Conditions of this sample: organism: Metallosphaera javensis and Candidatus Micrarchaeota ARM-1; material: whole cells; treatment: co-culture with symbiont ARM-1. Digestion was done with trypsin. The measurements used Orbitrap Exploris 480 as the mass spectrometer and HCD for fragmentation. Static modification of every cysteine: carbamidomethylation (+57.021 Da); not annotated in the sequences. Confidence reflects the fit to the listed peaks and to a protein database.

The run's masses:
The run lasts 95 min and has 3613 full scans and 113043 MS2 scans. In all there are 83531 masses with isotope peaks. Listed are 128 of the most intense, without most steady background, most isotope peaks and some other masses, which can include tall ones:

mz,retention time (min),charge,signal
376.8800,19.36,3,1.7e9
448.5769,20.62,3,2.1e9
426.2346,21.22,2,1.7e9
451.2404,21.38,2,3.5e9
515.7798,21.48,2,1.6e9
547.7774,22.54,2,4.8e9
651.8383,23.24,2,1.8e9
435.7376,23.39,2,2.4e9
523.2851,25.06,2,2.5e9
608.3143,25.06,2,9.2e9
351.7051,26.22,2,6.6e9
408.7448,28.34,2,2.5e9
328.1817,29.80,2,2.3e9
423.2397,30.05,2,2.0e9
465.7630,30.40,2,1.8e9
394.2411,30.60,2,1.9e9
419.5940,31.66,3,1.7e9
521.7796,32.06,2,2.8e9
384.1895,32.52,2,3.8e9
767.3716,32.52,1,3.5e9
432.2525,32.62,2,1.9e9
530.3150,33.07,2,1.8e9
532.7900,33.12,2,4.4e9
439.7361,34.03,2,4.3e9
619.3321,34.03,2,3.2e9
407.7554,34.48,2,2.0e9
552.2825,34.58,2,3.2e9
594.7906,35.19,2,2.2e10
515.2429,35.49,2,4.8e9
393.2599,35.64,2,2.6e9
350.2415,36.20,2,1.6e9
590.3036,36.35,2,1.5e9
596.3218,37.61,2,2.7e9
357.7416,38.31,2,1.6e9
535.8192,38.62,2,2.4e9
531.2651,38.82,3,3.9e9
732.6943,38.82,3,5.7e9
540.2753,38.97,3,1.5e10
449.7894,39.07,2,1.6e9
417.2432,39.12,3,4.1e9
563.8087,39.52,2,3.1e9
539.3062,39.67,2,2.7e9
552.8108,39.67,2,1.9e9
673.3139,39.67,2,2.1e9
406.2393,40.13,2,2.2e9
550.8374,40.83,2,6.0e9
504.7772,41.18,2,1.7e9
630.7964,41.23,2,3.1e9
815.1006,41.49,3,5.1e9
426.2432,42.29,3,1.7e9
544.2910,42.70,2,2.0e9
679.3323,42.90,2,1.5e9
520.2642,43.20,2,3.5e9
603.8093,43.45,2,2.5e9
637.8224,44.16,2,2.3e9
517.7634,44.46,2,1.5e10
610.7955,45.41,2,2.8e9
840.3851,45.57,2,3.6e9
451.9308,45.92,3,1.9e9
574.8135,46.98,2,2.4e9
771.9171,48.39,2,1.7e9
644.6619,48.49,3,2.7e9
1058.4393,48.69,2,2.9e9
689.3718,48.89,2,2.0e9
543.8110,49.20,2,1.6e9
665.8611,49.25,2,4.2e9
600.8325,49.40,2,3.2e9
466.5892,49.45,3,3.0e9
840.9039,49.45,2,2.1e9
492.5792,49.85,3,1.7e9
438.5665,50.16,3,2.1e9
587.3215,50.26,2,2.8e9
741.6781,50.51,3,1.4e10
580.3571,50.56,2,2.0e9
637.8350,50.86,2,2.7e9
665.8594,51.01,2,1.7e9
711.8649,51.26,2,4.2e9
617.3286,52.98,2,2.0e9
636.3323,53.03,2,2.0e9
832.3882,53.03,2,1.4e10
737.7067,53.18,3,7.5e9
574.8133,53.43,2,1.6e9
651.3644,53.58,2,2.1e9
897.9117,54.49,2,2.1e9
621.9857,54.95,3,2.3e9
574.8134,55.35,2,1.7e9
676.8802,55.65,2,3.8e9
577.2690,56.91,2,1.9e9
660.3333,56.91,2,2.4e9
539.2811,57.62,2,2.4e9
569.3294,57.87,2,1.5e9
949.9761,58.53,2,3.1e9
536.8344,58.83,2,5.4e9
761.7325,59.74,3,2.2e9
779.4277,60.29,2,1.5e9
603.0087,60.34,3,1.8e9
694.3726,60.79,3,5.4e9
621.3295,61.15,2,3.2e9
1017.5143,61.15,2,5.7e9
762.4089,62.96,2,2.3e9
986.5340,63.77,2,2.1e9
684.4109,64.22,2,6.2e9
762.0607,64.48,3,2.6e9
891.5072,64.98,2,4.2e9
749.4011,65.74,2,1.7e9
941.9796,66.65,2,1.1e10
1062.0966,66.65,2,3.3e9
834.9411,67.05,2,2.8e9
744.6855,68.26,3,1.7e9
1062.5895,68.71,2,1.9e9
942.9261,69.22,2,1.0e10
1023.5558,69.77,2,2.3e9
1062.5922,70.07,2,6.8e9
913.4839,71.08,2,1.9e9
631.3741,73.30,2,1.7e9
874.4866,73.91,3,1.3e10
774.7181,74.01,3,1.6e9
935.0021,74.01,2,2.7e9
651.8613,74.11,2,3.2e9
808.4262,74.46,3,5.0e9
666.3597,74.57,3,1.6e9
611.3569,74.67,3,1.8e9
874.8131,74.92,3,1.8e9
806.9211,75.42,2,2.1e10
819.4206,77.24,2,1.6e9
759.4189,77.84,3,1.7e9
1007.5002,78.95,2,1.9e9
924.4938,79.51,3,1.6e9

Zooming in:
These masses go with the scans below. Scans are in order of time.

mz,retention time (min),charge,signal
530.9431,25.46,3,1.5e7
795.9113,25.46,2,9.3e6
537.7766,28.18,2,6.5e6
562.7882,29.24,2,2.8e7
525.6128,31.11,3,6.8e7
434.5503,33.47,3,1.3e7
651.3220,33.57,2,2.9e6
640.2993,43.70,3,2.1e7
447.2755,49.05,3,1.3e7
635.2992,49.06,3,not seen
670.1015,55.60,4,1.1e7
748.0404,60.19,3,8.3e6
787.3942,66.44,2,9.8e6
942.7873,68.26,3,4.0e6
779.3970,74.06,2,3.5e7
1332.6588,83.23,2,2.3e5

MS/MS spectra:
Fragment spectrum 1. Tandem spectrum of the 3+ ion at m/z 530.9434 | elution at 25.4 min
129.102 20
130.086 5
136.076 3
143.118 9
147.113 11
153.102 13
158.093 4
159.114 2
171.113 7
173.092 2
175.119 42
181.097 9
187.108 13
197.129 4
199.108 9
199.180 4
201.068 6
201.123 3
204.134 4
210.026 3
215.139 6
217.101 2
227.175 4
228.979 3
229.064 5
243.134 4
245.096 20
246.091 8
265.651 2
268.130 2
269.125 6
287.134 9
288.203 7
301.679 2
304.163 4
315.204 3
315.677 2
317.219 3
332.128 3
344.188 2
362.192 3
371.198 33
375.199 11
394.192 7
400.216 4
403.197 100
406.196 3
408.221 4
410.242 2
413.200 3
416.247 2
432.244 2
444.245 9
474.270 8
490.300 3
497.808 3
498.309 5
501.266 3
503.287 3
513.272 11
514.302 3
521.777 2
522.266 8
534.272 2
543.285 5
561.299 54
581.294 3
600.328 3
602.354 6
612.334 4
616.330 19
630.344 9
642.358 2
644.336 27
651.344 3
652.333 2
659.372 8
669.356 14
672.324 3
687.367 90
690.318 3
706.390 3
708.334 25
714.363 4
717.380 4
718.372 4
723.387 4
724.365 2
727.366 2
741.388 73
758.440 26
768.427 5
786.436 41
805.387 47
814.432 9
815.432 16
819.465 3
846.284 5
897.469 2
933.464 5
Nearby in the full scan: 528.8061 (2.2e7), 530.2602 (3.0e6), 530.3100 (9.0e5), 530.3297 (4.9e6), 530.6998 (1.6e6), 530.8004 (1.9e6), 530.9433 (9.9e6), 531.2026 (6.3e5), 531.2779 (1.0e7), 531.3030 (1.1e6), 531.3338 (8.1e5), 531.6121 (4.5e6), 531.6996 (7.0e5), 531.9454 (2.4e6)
Potential peptides:
1. K[+14.0157]TAESVGVPM[+15.9949]SVAER 70%
2. KTAE[+14.0157]SVGVPM[+15.9949]SVAER 10%
Positional isomers that this scan does not fully resolve.
Matched peaks (best match): 143.118 (internal VA-28), 158.093 (y1-17), 159.114 (internal SV-28), 171.113 (internal VA), 173.092 (internal TA), 175.119 (y1), 187.108 (internal SV), 197.129 (internal VP), 217.101 (internal PM[+15.9949]-28), 245.096 (internal PM[+15.9949]), 287.134 (y2-17), 304.163 (y2), 315.204 (b3), 315.677 (b6^2), 332.128 (internal PM[+15.9949]S), 344.188 (b7^2), 371.198 (y7-64^2), 375.199 (y3), 394.192 (y7-18^2), 403.197 (y7^2), 416.247 (a4), 444.245 (b4), 474.270 (y4), 513.272 (b5-18), 522.266 (y10-17^2), 543.285 (y5-18), 561.299 (y5), 602.354 (a6), 612.334 (b6-18), 630.344 (b6), 644.336 (b13^2), 659.372 (a7), 669.356 (b7-18), 687.367 (b7), 690.318 (y6-18), 708.334 (y6), 741.388 (y7-64), 758.440 (a8), 768.427 (b8-18), 786.436 (b8), 805.387 (y7)

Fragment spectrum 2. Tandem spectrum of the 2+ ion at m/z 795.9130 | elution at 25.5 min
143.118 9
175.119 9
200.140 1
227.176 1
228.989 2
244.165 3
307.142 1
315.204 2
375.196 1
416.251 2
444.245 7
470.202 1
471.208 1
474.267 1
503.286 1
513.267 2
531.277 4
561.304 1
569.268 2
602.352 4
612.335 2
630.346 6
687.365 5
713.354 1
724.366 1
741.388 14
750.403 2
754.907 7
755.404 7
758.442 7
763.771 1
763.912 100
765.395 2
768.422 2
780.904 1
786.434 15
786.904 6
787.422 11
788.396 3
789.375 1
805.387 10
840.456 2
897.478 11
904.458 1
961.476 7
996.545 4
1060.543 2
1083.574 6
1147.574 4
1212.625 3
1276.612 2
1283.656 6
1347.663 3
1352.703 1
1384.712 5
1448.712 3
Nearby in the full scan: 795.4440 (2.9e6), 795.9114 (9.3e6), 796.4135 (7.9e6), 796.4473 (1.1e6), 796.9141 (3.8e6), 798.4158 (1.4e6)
Potential peptides:
1. K[+14.0157]TAESVGVPM[+15.9949]SVAER 85%
Matched peaks: 175.119 (y1), 244.165 (b2), 315.204 (b3), 375.196 (y3), 416.251 (a4), 444.245 (b4), 474.267 (y4), 503.286 (a5), 513.267 (b5-18), 531.277 (b5), 561.304 (y5), 602.352 (a6), 612.335 (b6-18), 630.346 (b6), 687.365 (b7), 741.388 (y7-64), 758.442 (a8), 763.912 (parent-64^2), 768.422 (b8-18), 786.434 (b8), 786.904 (parent-18^2), 805.387 (y7), 840.456 (y8-64), 897.478 (y9-64), 904.458 (y8), 961.476 (y9), 996.545 (y10-64), 1060.543 (y10), 1083.574 (y11-64), 1147.574 (y11), 1212.625 (y12-64), 1276.612 (y12), 1283.656 (y13-64), 1347.663 (y13), 1352.703 (b14-64), 1384.712 (y14-64), 1448.712 (y14)

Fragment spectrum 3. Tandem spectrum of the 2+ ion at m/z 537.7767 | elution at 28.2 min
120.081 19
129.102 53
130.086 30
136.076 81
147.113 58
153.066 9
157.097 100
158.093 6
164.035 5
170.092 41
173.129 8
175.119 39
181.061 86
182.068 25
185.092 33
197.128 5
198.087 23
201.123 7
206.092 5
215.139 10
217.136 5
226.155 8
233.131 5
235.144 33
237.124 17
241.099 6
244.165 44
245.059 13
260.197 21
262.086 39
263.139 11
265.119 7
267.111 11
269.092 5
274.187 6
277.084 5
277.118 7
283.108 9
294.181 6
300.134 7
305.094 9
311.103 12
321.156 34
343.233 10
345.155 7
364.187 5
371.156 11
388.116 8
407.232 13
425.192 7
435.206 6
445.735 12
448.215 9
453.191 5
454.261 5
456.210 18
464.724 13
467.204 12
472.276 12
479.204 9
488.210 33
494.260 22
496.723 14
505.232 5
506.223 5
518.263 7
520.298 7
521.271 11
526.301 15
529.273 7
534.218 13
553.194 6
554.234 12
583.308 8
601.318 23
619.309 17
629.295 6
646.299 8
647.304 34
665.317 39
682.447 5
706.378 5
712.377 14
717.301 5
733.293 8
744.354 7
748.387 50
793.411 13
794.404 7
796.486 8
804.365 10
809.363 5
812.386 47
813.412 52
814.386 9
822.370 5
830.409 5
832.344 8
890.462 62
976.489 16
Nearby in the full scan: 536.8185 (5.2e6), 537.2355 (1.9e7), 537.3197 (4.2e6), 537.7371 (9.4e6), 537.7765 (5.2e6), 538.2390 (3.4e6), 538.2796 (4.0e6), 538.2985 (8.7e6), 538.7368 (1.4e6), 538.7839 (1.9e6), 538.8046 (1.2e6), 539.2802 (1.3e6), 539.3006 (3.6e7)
Potential peptides:
1. SPPSGEYLPK 98%
Matched peaks: 129.102 (y1-18), 130.086 (y1-17), 136.076 (Y immonium), 147.113 (y1), 157.097 (a2), 185.092 (b2), 226.155 (y2-18), 244.165 (y2), 371.156 (internal PSGE), 445.735 (y8^2), 494.260 (y9^2), 534.218 (internal PSGEY), 647.304 (internal PSGEYL), 706.378 (y6), 793.411 (y7), 890.462 (y8)

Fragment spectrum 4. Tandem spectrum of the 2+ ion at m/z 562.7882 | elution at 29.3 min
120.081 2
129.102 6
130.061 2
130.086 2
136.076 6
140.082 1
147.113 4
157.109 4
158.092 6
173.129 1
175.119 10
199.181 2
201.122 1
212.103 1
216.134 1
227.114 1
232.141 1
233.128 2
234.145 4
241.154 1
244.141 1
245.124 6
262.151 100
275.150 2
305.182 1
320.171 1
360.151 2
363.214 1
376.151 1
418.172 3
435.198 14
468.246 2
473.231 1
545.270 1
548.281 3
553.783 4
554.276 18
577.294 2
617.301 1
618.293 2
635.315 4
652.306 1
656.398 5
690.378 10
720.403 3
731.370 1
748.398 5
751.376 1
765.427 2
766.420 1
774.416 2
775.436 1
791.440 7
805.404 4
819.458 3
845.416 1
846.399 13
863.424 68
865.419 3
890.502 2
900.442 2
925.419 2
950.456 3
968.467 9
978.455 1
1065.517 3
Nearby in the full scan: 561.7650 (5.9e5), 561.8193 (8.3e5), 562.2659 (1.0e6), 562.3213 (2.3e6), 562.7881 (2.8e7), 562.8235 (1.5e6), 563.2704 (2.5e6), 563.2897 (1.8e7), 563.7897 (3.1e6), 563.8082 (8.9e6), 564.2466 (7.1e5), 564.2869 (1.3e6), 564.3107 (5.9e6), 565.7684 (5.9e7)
Potential peptides:
1. RYDLSLDSR 99%
Matched peaks: 136.076 (Y immonium), 157.109 (y1-18), 158.092 (y1-17), 173.129 (internal LS-28), 175.119 (y1), 201.122 (internal LS), 244.141 (y2-18), 245.124 (y2-17), 262.151 (y2), 320.171 (b2), 360.151 (y3-17), 418.172 (b3-17), 435.198 (b3), 473.231 (y4-17), 548.281 (b4), 553.783 (parent-18^2), 554.276 (parent-17^2), 577.294 (y5), 617.301 (b5-18), 618.293 (b5-17), 635.315 (b5), 690.378 (y6), 720.403 (a6), 731.370 (b6-17), 748.398 (b6), 805.404 (y7), 845.416 (b7-18), 846.399 (b7-17), 863.424 (b7), 950.456 (b8), 968.467 (y8)

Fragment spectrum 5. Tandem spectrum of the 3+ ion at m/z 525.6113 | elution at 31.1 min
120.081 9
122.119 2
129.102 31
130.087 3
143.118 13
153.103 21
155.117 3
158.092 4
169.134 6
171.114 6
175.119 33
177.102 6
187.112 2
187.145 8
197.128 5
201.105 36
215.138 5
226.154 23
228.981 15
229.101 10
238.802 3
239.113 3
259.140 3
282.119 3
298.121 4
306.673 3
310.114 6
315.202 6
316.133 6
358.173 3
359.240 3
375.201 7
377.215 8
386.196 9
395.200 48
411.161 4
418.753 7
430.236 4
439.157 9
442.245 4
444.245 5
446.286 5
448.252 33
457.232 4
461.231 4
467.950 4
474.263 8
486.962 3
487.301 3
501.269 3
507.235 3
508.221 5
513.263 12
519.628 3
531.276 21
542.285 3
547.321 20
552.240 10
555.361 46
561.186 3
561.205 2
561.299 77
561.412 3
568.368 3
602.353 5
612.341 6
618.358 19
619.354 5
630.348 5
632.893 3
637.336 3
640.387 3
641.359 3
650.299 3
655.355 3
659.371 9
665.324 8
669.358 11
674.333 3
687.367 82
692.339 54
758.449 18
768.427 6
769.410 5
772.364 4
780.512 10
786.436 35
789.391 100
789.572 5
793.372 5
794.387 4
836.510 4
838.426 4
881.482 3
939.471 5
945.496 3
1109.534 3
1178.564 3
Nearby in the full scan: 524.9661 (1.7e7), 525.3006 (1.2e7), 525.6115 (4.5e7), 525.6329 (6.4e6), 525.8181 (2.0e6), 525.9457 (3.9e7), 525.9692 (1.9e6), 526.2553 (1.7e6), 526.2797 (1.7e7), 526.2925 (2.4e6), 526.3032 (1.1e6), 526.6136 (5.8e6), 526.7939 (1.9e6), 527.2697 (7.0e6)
Relative to scan 2, the neutral mass is about 16.00 Da lighter. The peaks in common include scan 2's b5, b6, b7, b8, y1, y3, y4 and y5. Moved by the same mass: that scan's y7 to 789.391.
Potential peptides:
1. K[+14.0157]TAESVGVPMSVAER 85%
Matched peaks: 143.118 (internal VA-28), 158.092 (y1-17), 169.134 (internal VP-28), 171.114 (internal VA), 175.119 (y1), 197.128 (internal VP), 201.105 (internal PM-28), 226.154 (b2-18), 229.101 (internal PM), 298.121 (internal PMS-18), 306.673 (b6-18^2), 315.202 (b3), 316.133 (internal PMS), 358.173 (y3-17), 375.201 (y3), 386.196 (y7-18^2), 395.200 (y7^2), 442.245 (b9^2), 444.245 (b4), 474.263 (y4), 513.263 (b5-18), 531.276 (b5), 561.299 (y5), 602.353 (a6), 612.341 (b6-18), 630.348 (b6), 659.371 (a7), 669.358 (b7-18), 674.333 (y6-18), 687.367 (b7), 692.339 (y6), 768.427 (b8-18), 769.410 (b8-17), 772.364 (y7-17), 786.436 (b8), 789.391 (y7)

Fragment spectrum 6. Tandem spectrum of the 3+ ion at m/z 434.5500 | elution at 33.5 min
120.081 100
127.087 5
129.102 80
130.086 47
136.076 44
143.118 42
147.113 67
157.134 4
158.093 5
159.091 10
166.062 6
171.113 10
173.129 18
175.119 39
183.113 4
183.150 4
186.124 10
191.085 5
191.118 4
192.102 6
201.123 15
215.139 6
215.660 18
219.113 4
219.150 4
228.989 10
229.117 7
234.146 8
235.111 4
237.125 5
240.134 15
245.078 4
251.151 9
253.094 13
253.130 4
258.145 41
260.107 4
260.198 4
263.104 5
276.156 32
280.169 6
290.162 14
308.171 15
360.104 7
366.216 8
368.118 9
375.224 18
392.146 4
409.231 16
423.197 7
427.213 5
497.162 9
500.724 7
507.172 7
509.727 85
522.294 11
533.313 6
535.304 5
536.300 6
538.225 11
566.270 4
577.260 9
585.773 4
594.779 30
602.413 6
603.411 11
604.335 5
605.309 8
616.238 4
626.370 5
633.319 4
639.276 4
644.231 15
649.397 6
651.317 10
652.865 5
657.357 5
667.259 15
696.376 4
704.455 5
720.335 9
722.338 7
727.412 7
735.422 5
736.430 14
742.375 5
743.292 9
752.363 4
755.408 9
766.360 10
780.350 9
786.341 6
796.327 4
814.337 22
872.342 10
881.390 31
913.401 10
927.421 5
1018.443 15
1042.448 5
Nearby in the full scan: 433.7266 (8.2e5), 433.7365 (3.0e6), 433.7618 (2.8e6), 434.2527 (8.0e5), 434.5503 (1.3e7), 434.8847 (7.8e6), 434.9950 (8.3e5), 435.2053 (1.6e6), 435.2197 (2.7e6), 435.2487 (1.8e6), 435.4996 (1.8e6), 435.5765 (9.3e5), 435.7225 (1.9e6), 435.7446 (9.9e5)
Potential peptides:
1. LGIHDDEFVEK 99%
Matched peaks: 120.081 (F immonium), 129.102 (y1-18), 130.086 (y1-17), 143.118 (a2), 147.113 (y1), 171.113 (b2), 201.123 (internal VE-28), 229.117 (internal VE), 245.078 (internal DE), 251.151 (internal IH), 253.094 (internal HD), 258.145 (y2-18), 276.156 (y2), 308.171 (internal GIH), 360.104 (internal DDE), 368.118 (internal HDD), 375.224 (y3), 392.146 (internal DEF), 423.197 (internal GIHD), 497.162 (internal HDDE), 500.724 (y8-18^2), 507.172 (internal DDEF), 509.727 (y8^2), 522.294 (y4), 566.270 (y9^2), 585.773 (y10-18^2), 594.779 (y10^2), 633.319 (y5-18), 752.363 (a7), 766.360 (y6), 780.350 (b7), 881.390 (y7), 927.421 (b8), 1018.443 (y8)

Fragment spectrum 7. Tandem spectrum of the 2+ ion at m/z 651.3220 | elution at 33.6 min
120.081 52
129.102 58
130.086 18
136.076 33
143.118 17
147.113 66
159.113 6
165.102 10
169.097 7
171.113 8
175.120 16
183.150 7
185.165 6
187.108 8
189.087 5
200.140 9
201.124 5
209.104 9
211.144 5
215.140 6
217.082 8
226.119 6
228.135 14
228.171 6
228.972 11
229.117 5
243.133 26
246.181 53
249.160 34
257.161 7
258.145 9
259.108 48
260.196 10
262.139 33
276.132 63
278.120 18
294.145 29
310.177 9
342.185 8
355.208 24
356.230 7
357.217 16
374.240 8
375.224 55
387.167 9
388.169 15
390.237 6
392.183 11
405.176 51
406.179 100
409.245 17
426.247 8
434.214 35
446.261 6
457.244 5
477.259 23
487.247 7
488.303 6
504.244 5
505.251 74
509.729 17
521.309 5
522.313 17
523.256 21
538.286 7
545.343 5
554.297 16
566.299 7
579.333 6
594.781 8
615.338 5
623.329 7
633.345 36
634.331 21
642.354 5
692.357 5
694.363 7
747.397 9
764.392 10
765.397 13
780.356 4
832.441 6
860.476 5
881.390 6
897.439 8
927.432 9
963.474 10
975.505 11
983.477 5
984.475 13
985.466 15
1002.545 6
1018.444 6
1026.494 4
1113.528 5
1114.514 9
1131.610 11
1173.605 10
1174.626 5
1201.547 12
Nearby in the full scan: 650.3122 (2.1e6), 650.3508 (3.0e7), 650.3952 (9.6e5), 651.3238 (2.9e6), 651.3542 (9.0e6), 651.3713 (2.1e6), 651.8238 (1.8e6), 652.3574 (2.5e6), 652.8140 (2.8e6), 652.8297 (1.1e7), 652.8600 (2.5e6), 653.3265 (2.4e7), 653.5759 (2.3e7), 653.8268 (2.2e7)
The same neutral mass as scan 6, at another charge and at about the same time. Recurring here: that scan's b7, b8, y1, y3, y7, y8, y8^2 and y10^2.
Potential peptides:
1. LGIHDDEFVEK 99%
Matched peaks: 120.081 (F immonium), 129.102 (y1-18), 130.086 (y1-17), 143.118 (a2), 147.113 (y1), 171.113 (b2), 258.145 (y2-18), 357.217 (y3-18), 375.224 (y3), 509.729 (y8^2), 594.781 (y10^2), 780.356 (b7), 881.390 (y7), 927.432 (b8), 1018.444 (y8), 1026.494 (b9), 1113.528 (y9-18), 1114.514 (y9-17)
Another precursor seems to contribute: AVGVDLSDERLK (2+, m/z 651.36): 228.135 (b3), 260.196 (y2), 545.343 (y4), 747.397 (y6), 975.505 (y8)

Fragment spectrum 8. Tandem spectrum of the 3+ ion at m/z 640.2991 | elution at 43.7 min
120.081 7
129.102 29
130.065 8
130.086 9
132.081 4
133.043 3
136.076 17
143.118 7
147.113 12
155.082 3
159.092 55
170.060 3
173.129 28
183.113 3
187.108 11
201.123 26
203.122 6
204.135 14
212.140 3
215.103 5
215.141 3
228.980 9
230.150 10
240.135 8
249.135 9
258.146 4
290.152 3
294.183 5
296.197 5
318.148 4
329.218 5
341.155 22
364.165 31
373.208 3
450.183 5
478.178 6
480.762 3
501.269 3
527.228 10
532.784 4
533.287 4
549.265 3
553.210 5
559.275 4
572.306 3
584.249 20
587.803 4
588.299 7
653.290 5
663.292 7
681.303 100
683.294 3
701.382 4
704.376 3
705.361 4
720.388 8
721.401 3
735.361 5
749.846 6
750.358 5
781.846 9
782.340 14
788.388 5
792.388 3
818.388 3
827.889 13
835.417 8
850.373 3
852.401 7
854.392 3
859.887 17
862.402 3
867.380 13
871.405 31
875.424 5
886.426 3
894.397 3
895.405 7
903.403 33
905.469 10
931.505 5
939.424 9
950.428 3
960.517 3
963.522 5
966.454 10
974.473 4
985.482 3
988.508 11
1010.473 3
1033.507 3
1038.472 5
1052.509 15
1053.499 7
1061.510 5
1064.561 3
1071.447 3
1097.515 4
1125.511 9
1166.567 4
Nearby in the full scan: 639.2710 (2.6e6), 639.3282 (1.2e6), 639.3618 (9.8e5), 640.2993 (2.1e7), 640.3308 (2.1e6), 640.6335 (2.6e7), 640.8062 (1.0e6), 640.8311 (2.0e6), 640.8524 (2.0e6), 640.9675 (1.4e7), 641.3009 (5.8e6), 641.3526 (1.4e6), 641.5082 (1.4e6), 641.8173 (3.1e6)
Potential peptides:
1. ISAVSKDFGM[+15.9949]WPGYCGK 99%
Matched peaks: 120.081 (F immonium), 129.102 (y1-18), 130.086 (y1-17), 133.043 (C(cam) immonium), 136.076 (Y immonium), 147.113 (y1), 155.082 (internal PG), 159.092 (W immonium), 173.129 (a2), 183.113 (b2-18), 187.108 (y2-17), 201.123 (b2), 204.135 (y2), 240.135 (internal SAV-18), 258.146 (internal SAV), 318.148 (internal PGY), 341.155 (y6^2), 364.165 (y3), 478.178 (internal PGYC), 527.228 (y4), 584.249 (y5), 681.303 (y6), 701.382 (b7), 827.889 (y15-64^2), 859.887 (y15^2), 867.380 (y7), 871.405 (y16-64^2), 894.397 (y16-18^2), 903.403 (y16^2), 905.469 (b9), 988.508 (b10-64), 1052.509 (b10), 1071.447 (y9)

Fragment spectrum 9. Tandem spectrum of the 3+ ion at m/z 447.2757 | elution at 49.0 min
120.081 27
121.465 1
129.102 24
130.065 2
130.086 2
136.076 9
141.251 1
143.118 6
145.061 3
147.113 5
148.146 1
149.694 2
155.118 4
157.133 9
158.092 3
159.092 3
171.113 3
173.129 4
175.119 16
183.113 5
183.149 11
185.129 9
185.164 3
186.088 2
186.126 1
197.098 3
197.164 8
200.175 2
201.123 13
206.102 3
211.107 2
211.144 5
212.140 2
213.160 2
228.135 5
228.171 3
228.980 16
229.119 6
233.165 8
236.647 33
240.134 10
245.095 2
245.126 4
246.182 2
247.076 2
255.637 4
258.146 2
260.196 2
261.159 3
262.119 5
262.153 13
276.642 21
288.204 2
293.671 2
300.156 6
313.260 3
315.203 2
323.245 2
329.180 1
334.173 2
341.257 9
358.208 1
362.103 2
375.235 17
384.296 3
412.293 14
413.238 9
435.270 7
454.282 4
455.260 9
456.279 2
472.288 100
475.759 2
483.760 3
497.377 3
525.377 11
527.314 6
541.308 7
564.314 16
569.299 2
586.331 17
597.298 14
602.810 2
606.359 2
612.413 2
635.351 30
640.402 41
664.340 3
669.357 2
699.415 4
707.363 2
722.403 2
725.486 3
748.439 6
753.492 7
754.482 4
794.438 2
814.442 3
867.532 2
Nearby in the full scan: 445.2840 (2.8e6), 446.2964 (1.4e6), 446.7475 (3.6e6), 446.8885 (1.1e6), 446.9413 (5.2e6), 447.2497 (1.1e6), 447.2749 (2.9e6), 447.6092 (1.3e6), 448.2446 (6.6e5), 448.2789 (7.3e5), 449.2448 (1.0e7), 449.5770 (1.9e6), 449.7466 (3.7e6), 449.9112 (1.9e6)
Potential peptides:
1. KVIAIDLNPLSR picked at isotope +1 95%
2. KVIAIDINPLSR picked at isotope +1 5%
The I/L forms fit the peaks equally well.
Matched peaks (best match): 157.133 (internal IA-28), 158.092 (y1-17), 173.129 (internal LS-28), 175.119 (y1), 183.113 (internal LS-18), 185.129 (internal IA), 185.164 (internal VI-28), 200.175 (a2), 201.123 (internal LS), 211.144 (b2-17), 213.160 (internal VI), 228.135 (y4-17^2), 228.171 (b2), 229.119 (internal ID), 236.647 (y4^2), 245.126 (y2-17), 262.153 (y2), 293.671 (y5^2), 300.156 (internal AID), 313.260 (a3), 323.245 (b3-18), 341.257 (b3), 358.208 (y3-17), 375.235 (y3), 384.296 (a4), 412.293 (b4), 413.238 (internal IAID), 454.282 (y4-18), 455.260 (y4-17), 472.288 (y4), 525.377 (b5), 569.299 (y5-17), 586.331 (y5), 612.413 (a6), 640.402 (b6), 699.415 (y6), 753.492 (b7), 814.442 (y7), 867.532 (b8)

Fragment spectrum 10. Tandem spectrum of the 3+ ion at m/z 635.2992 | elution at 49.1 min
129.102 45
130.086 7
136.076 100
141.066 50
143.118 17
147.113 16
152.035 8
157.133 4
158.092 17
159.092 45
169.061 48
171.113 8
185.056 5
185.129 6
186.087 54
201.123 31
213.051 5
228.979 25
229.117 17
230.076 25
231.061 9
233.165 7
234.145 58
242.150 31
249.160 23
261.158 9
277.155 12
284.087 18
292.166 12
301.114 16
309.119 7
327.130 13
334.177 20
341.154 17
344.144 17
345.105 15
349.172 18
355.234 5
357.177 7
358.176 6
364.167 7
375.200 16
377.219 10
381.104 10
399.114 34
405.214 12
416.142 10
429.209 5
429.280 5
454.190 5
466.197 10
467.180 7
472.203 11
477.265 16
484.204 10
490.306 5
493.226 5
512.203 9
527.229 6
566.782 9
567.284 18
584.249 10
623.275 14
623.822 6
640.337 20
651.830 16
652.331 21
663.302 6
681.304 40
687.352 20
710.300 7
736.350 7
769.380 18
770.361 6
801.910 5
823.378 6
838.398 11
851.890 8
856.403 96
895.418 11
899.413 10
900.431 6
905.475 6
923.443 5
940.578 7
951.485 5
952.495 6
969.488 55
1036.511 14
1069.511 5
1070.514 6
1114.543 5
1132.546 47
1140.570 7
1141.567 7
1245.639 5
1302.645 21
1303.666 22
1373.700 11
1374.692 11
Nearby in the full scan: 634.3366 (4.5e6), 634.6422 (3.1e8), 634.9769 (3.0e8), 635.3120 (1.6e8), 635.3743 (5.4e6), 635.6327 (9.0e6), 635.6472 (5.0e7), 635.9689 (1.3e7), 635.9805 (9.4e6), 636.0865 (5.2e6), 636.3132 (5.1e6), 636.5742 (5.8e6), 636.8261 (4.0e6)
Potential peptides:
1. ISAVSKDFGMWPGYCGK picked at isotope +1 90%
Matched peaks: 129.102 (y1-18), 130.086 (y1-17), 136.076 (Y immonium), 147.113 (y1), 159.092 (W immonium), 201.123 (b2), 341.154 (y6^2), 364.167 (y3), 527.229 (y4), 584.249 (y5), 681.304 (y6), 770.361 (b14^2), 851.890 (y15^2), 895.418 (y16^2), 905.475 (b9), 1036.511 (b10)

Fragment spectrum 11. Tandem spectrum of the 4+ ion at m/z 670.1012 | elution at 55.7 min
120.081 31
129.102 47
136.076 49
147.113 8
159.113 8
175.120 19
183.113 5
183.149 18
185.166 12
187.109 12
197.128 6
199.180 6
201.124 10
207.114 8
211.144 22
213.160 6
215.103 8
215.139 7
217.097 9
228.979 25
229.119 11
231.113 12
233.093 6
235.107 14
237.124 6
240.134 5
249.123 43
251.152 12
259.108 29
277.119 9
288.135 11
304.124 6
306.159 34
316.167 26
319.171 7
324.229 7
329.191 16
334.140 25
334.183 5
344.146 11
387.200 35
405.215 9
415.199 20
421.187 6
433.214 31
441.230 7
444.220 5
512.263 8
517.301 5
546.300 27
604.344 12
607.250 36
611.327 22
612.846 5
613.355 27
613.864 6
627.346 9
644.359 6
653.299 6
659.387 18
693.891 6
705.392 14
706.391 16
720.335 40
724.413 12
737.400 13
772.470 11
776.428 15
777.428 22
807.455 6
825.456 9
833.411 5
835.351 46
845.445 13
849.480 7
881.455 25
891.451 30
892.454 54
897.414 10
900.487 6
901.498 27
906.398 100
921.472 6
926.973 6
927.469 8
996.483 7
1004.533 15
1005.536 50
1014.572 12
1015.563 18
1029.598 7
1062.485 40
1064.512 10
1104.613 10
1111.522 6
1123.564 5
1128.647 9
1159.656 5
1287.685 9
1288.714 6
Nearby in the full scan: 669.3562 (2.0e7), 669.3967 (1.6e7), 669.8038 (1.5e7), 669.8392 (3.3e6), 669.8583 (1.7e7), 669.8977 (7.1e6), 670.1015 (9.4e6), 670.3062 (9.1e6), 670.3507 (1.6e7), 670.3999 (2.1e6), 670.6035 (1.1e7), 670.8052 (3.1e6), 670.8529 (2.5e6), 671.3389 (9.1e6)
Potential peptides:
1. LHNFVLTYSESVEEKEILINGSR 99%
Matched peaks: 120.081 (F immonium), 136.076 (Y immonium), 175.120 (y1), 251.152 (b2), 319.171 (y3), 415.199 (y4-18), 433.214 (y4), 512.263 (b4), 546.300 (y5), 611.327 (b5), 644.359 (y11^2), 659.387 (y6), 693.891 (y12^2), 706.391 (b6-18), 724.413 (b6), 737.400 (y13^2), 772.470 (y7), 807.455 (b7-18), 825.456 (b7), 845.445 (y15^2), 901.498 (y8), 926.973 (y16^2), 927.469 (y16^2 isotope), 1029.598 (y9), 1287.685 (y11)

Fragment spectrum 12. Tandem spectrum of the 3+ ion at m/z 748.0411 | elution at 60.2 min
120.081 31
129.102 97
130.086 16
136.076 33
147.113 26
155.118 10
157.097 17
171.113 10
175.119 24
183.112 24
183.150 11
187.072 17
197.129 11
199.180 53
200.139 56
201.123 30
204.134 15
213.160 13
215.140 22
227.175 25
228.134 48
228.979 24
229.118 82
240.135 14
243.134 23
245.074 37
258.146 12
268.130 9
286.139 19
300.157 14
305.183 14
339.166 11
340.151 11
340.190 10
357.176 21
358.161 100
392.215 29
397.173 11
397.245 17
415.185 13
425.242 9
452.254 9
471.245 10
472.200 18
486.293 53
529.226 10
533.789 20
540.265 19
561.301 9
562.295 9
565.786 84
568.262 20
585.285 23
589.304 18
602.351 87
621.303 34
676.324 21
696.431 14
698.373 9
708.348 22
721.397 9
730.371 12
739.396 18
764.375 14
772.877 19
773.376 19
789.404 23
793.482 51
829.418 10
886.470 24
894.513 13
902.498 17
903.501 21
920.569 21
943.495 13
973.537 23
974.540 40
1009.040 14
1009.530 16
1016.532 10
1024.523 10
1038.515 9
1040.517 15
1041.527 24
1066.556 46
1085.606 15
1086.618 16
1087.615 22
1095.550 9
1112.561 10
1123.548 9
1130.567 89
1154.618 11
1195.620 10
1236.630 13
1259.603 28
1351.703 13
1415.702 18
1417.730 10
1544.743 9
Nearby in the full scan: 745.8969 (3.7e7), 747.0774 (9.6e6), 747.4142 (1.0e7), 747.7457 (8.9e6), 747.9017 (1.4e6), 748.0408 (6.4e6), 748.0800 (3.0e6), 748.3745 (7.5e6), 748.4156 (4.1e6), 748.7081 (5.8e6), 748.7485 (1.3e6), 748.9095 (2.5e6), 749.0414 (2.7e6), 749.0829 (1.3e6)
Potential peptides:
1. IDELNLEGVEPM[+15.9949]FHPLSTGK 99%
Matched peaks: 120.081 (F immonium), 129.102 (y1-18), 130.086 (y1-17), 147.113 (y1), 201.123 (a2), 204.134 (y2), 229.118 (b2), 268.130 (internal EGV-18), 286.139 (internal EGV), 300.157 (internal LEG), 305.183 (y3), 339.166 (internal ELN-18), 340.151 (b3-18), 357.176 (internal ELN), 358.161 (b3), 392.215 (y4), 415.185 (internal EGVE), 471.245 (b4), 472.200 (internal DELN), 529.226 (internal PM[+15.9949]FH), 533.789 (y10-64^2), 565.786 (y10^2), 568.262 (b5-17), 585.285 (b5), 602.351 (y6), 621.303 (y11-18^2), 698.373 (b6), 708.348 (y13^2), 721.397 (y7-18), 772.877 (y14^2), 773.376 (y14^2 isotope), 829.418 (y15^2), 886.470 (y8), 1112.561 (b10), 1130.567 (y10), 1259.603 (y11), 1351.703 (y13-64), 1415.702 (y13), 1544.743 (y14)
Another precursor seems to contribute: NLKPLEESEIIAIIDEEKR (3+, m/z 747.08): 175.119 (y1), 228.134 (b2), 561.301 (y4), 676.324 (y5), 902.498 (y7), 973.537 (y8), 1086.618 (y9)

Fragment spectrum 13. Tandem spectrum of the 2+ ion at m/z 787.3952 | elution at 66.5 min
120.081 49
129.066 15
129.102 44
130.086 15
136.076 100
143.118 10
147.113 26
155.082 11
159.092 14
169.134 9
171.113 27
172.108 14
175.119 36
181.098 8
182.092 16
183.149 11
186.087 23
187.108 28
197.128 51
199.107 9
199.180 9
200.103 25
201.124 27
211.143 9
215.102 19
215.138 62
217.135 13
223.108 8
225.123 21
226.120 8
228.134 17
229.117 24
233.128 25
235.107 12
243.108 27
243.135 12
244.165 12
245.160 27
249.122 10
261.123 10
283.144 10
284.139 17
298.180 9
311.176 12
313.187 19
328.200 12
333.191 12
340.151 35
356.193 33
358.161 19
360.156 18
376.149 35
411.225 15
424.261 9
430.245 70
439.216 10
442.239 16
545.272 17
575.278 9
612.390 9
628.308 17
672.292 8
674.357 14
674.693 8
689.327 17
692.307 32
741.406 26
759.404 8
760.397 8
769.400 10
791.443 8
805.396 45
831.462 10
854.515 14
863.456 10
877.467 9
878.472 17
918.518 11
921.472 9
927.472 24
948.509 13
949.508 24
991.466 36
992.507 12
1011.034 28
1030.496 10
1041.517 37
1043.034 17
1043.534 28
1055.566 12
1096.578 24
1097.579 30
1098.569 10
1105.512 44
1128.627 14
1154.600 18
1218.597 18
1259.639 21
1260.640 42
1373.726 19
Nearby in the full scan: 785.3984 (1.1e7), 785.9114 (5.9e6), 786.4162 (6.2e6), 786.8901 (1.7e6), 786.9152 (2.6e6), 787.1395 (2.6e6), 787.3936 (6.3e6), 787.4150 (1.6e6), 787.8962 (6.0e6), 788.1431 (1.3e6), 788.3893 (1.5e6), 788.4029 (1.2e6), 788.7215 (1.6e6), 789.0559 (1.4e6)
Potential peptides:
1. LGGQLNWIM[+15.9949]DPWK 99%
Matched peaks: 129.102 (y1-18), 130.086 (y1-17), 143.118 (a2), 147.113 (y1), 159.092 (W immonium), 171.113 (b2), 228.134 (b3), 243.108 (internal GGQ), 328.200 (a4), 333.191 (y2), 356.193 (b4), 430.245 (y3), 545.272 (y4), 628.308 (y5-64), 692.307 (y5), 741.406 (a7), 769.400 (b7), 805.396 (y6), 927.472 (y7-64), 991.466 (y7), 1041.517 (y8-64), 1105.512 (y8), 1154.600 (y9-64), 1218.597 (y9)

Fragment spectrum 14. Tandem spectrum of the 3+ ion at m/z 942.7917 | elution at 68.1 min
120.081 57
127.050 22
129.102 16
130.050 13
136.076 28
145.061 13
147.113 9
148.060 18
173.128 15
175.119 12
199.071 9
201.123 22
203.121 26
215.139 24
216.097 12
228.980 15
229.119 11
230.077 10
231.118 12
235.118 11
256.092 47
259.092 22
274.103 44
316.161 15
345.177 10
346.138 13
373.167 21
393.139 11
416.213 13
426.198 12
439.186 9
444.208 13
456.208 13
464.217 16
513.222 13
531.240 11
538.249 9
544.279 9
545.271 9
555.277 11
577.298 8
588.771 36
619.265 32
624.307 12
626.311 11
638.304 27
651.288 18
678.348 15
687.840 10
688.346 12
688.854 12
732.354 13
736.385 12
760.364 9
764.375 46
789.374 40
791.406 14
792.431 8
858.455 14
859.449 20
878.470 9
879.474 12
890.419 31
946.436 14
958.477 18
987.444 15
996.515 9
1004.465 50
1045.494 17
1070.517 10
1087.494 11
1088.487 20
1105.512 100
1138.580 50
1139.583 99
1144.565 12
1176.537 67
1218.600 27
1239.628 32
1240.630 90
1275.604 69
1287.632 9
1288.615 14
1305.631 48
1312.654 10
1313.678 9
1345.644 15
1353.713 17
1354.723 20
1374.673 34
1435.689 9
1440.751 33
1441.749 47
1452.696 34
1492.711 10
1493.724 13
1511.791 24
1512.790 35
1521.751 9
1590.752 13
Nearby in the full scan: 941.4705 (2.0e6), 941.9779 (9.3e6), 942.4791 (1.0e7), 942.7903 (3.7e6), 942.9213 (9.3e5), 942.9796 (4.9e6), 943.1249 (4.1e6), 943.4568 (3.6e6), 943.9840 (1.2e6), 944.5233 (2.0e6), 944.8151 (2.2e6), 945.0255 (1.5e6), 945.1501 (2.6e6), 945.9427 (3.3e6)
Potential peptides:
1. MVDAPHLPEGEVVFSITNTGIRDAEE 99%
Matched peaks: 120.081 (F immonium), 130.050 (y1-18), 148.060 (y1), 173.128 (internal SI-28), 201.123 (internal SI), 203.121 (a2), 215.139 (internal IT), 216.097 (internal TN), 229.119 (internal EV), 231.118 (b2), 235.118 (internal PH), 259.092 (y2-18), 416.213 (internal SITN), 588.771 (b11^2), 619.265 (y5), 638.304 (b12^2), 651.288 (b6), 687.840 (b13^2), 688.346 (b13^2 isotope), 688.854 (b13^2 2nd isotope), 732.354 (y6), 736.385 (a7), 764.375 (b7), 789.374 (y7), 890.419 (y8), 987.444 (y9-17), 1004.465 (y9), 1087.494 (y10-18), 1088.487 (y10-17), 1105.512 (y10), 1176.537 (b11), 1218.600 (y11), 1275.604 (b12), 1305.631 (y12), 1374.673 (b13), 1452.696 (y13), 1521.751 (b14), 1590.752 (b15-18)

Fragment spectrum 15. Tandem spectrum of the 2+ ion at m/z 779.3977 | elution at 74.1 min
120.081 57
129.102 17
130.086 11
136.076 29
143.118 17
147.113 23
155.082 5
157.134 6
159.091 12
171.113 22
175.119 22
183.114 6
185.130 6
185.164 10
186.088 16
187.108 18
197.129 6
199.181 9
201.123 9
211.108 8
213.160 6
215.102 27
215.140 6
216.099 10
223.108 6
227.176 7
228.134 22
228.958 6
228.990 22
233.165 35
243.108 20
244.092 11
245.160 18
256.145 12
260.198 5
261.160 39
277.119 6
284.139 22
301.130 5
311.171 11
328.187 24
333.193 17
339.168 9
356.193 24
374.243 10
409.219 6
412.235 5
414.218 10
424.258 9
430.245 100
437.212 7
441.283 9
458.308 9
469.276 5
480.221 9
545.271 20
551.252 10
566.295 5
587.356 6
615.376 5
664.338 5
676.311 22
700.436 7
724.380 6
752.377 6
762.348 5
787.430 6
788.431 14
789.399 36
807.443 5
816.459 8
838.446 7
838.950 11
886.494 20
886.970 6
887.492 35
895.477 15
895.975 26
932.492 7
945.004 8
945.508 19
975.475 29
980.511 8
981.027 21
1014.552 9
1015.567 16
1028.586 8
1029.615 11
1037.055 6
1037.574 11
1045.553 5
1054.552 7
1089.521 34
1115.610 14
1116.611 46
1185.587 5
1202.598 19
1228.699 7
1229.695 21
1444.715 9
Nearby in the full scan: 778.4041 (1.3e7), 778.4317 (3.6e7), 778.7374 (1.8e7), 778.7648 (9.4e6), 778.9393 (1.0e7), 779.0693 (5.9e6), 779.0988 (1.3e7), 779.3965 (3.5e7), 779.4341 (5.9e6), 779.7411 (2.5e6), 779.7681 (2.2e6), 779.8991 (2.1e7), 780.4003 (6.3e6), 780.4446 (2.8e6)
Relative to scan 13, this peptide measures about 16.00 Da lighter. Shared peaks include scan 13's b2, b3, b4, y1, y2, y3 and y4. Moved by the same mass: that scan's y5 to 676.311, y6 to 789.399, y7 to 975.475, y8 to 1089.521, y9 to 1202.598.
Potential peptides:
1. LGGQLNWIMDPWK 99%
Matched peaks: 129.102 (y1-18), 130.086 (y1-17), 143.118 (a2), 147.113 (y1), 159.091 (W immonium), 171.113 (b2), 228.134 (b3), 243.108 (internal GGQ), 333.193 (y2), 339.168 (b4-17), 356.193 (b4), 412.235 (y3-18), 430.245 (y3), 441.283 (a5), 469.276 (b5), 545.271 (y4), 566.295 (b6-17), 676.311 (y5), 752.377 (b7-17), 789.399 (y6), 975.475 (y7), 1089.521 (y8), 1185.587 (y9-17), 1202.598 (y9), 1444.715 (y12)

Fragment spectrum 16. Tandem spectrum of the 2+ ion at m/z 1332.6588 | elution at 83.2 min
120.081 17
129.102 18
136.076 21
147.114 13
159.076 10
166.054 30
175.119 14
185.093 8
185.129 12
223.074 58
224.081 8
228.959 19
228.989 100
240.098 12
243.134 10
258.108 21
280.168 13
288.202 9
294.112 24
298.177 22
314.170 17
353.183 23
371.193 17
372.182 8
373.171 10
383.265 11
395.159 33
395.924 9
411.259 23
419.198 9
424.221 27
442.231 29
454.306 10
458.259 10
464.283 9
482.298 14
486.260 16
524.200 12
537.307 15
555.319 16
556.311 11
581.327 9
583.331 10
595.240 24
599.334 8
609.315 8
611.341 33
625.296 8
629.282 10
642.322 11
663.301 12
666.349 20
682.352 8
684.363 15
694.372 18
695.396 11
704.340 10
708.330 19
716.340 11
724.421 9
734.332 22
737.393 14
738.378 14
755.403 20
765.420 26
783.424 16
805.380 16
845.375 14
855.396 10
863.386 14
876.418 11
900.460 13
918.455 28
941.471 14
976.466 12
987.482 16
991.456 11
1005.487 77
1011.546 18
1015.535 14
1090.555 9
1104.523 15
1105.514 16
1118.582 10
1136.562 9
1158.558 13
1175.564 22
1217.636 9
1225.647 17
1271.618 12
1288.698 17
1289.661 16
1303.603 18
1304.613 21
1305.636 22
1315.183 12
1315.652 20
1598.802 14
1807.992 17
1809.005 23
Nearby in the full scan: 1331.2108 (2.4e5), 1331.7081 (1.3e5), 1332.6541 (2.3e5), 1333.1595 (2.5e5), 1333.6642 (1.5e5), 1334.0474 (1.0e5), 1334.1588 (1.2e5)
Potential peptides:
1. EQLAIEAYADALEEIPSILAETAGM[+15.9949] 90%
Matched peaks: 136.076 (Y immonium), 159.076 (y2-64), 166.054 (y1), 223.074 (y2), 240.098 (b2-18), 258.108 (b2), 280.168 (internal IPS-18), 294.112 (y3), 298.177 (internal IPS), 314.170 (internal AIE), 353.183 (b3-18), 371.193 (b3), 373.171 (internal AETA), 395.159 (y4), 411.259 (internal IPSI), 424.221 (b4-18), 442.231 (b4), 482.298 (internal PSILA), 524.200 (y5), 537.307 (b5-18), 555.319 (b5), 595.240 (y6), 611.341 (internal PSILAE), 666.349 (b6-18), 684.363 (b6), 708.330 (y7), 737.393 (b7-18), 738.378 (b7-17), 755.403 (b7), 900.460 (b8-18), 918.455 (b8), 987.482 (y10-18), 1005.487 (y10), 1104.523 (b10), 1118.582 (y11), 1175.564 (b11), 1271.618 (b12-17)

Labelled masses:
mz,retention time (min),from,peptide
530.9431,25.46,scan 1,K[+14.0157]TAESVGVPM[+15.9949]SVAER (uncertain)
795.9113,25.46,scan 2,K[+14.0157]TAESVGVPM[+15.9949]SVAER
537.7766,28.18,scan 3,SPPSGEYLPK
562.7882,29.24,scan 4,RYDLSLDSR
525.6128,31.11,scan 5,K[+14.0157]TAESVGVPMSVAER
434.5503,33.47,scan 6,LGIHDDEFVEK
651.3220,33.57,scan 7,LGIHDDEFVEK
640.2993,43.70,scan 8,ISAVSKDFGM[+15.9949]WPGYCGK
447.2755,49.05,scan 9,KVIAIDLNPLSR picked at isotope +1
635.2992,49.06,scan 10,ISAVSKDFGMWPGYCGK picked at isotope +1
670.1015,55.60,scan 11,LHNFVLTYSESVEEKEILINGSR
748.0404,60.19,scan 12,IDELNLEGVEPM[+15.9949]FHPLSTGK
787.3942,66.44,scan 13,LGGQLNWIM[+15.9949]DPWK
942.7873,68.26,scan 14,MVDAPHLPEGEVVFSITNTGIRDAEE
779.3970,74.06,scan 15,LGGQLNWIMDPWK
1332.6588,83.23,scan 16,EQLAIEAYADALEEIPSILAETAGM[+15.9949]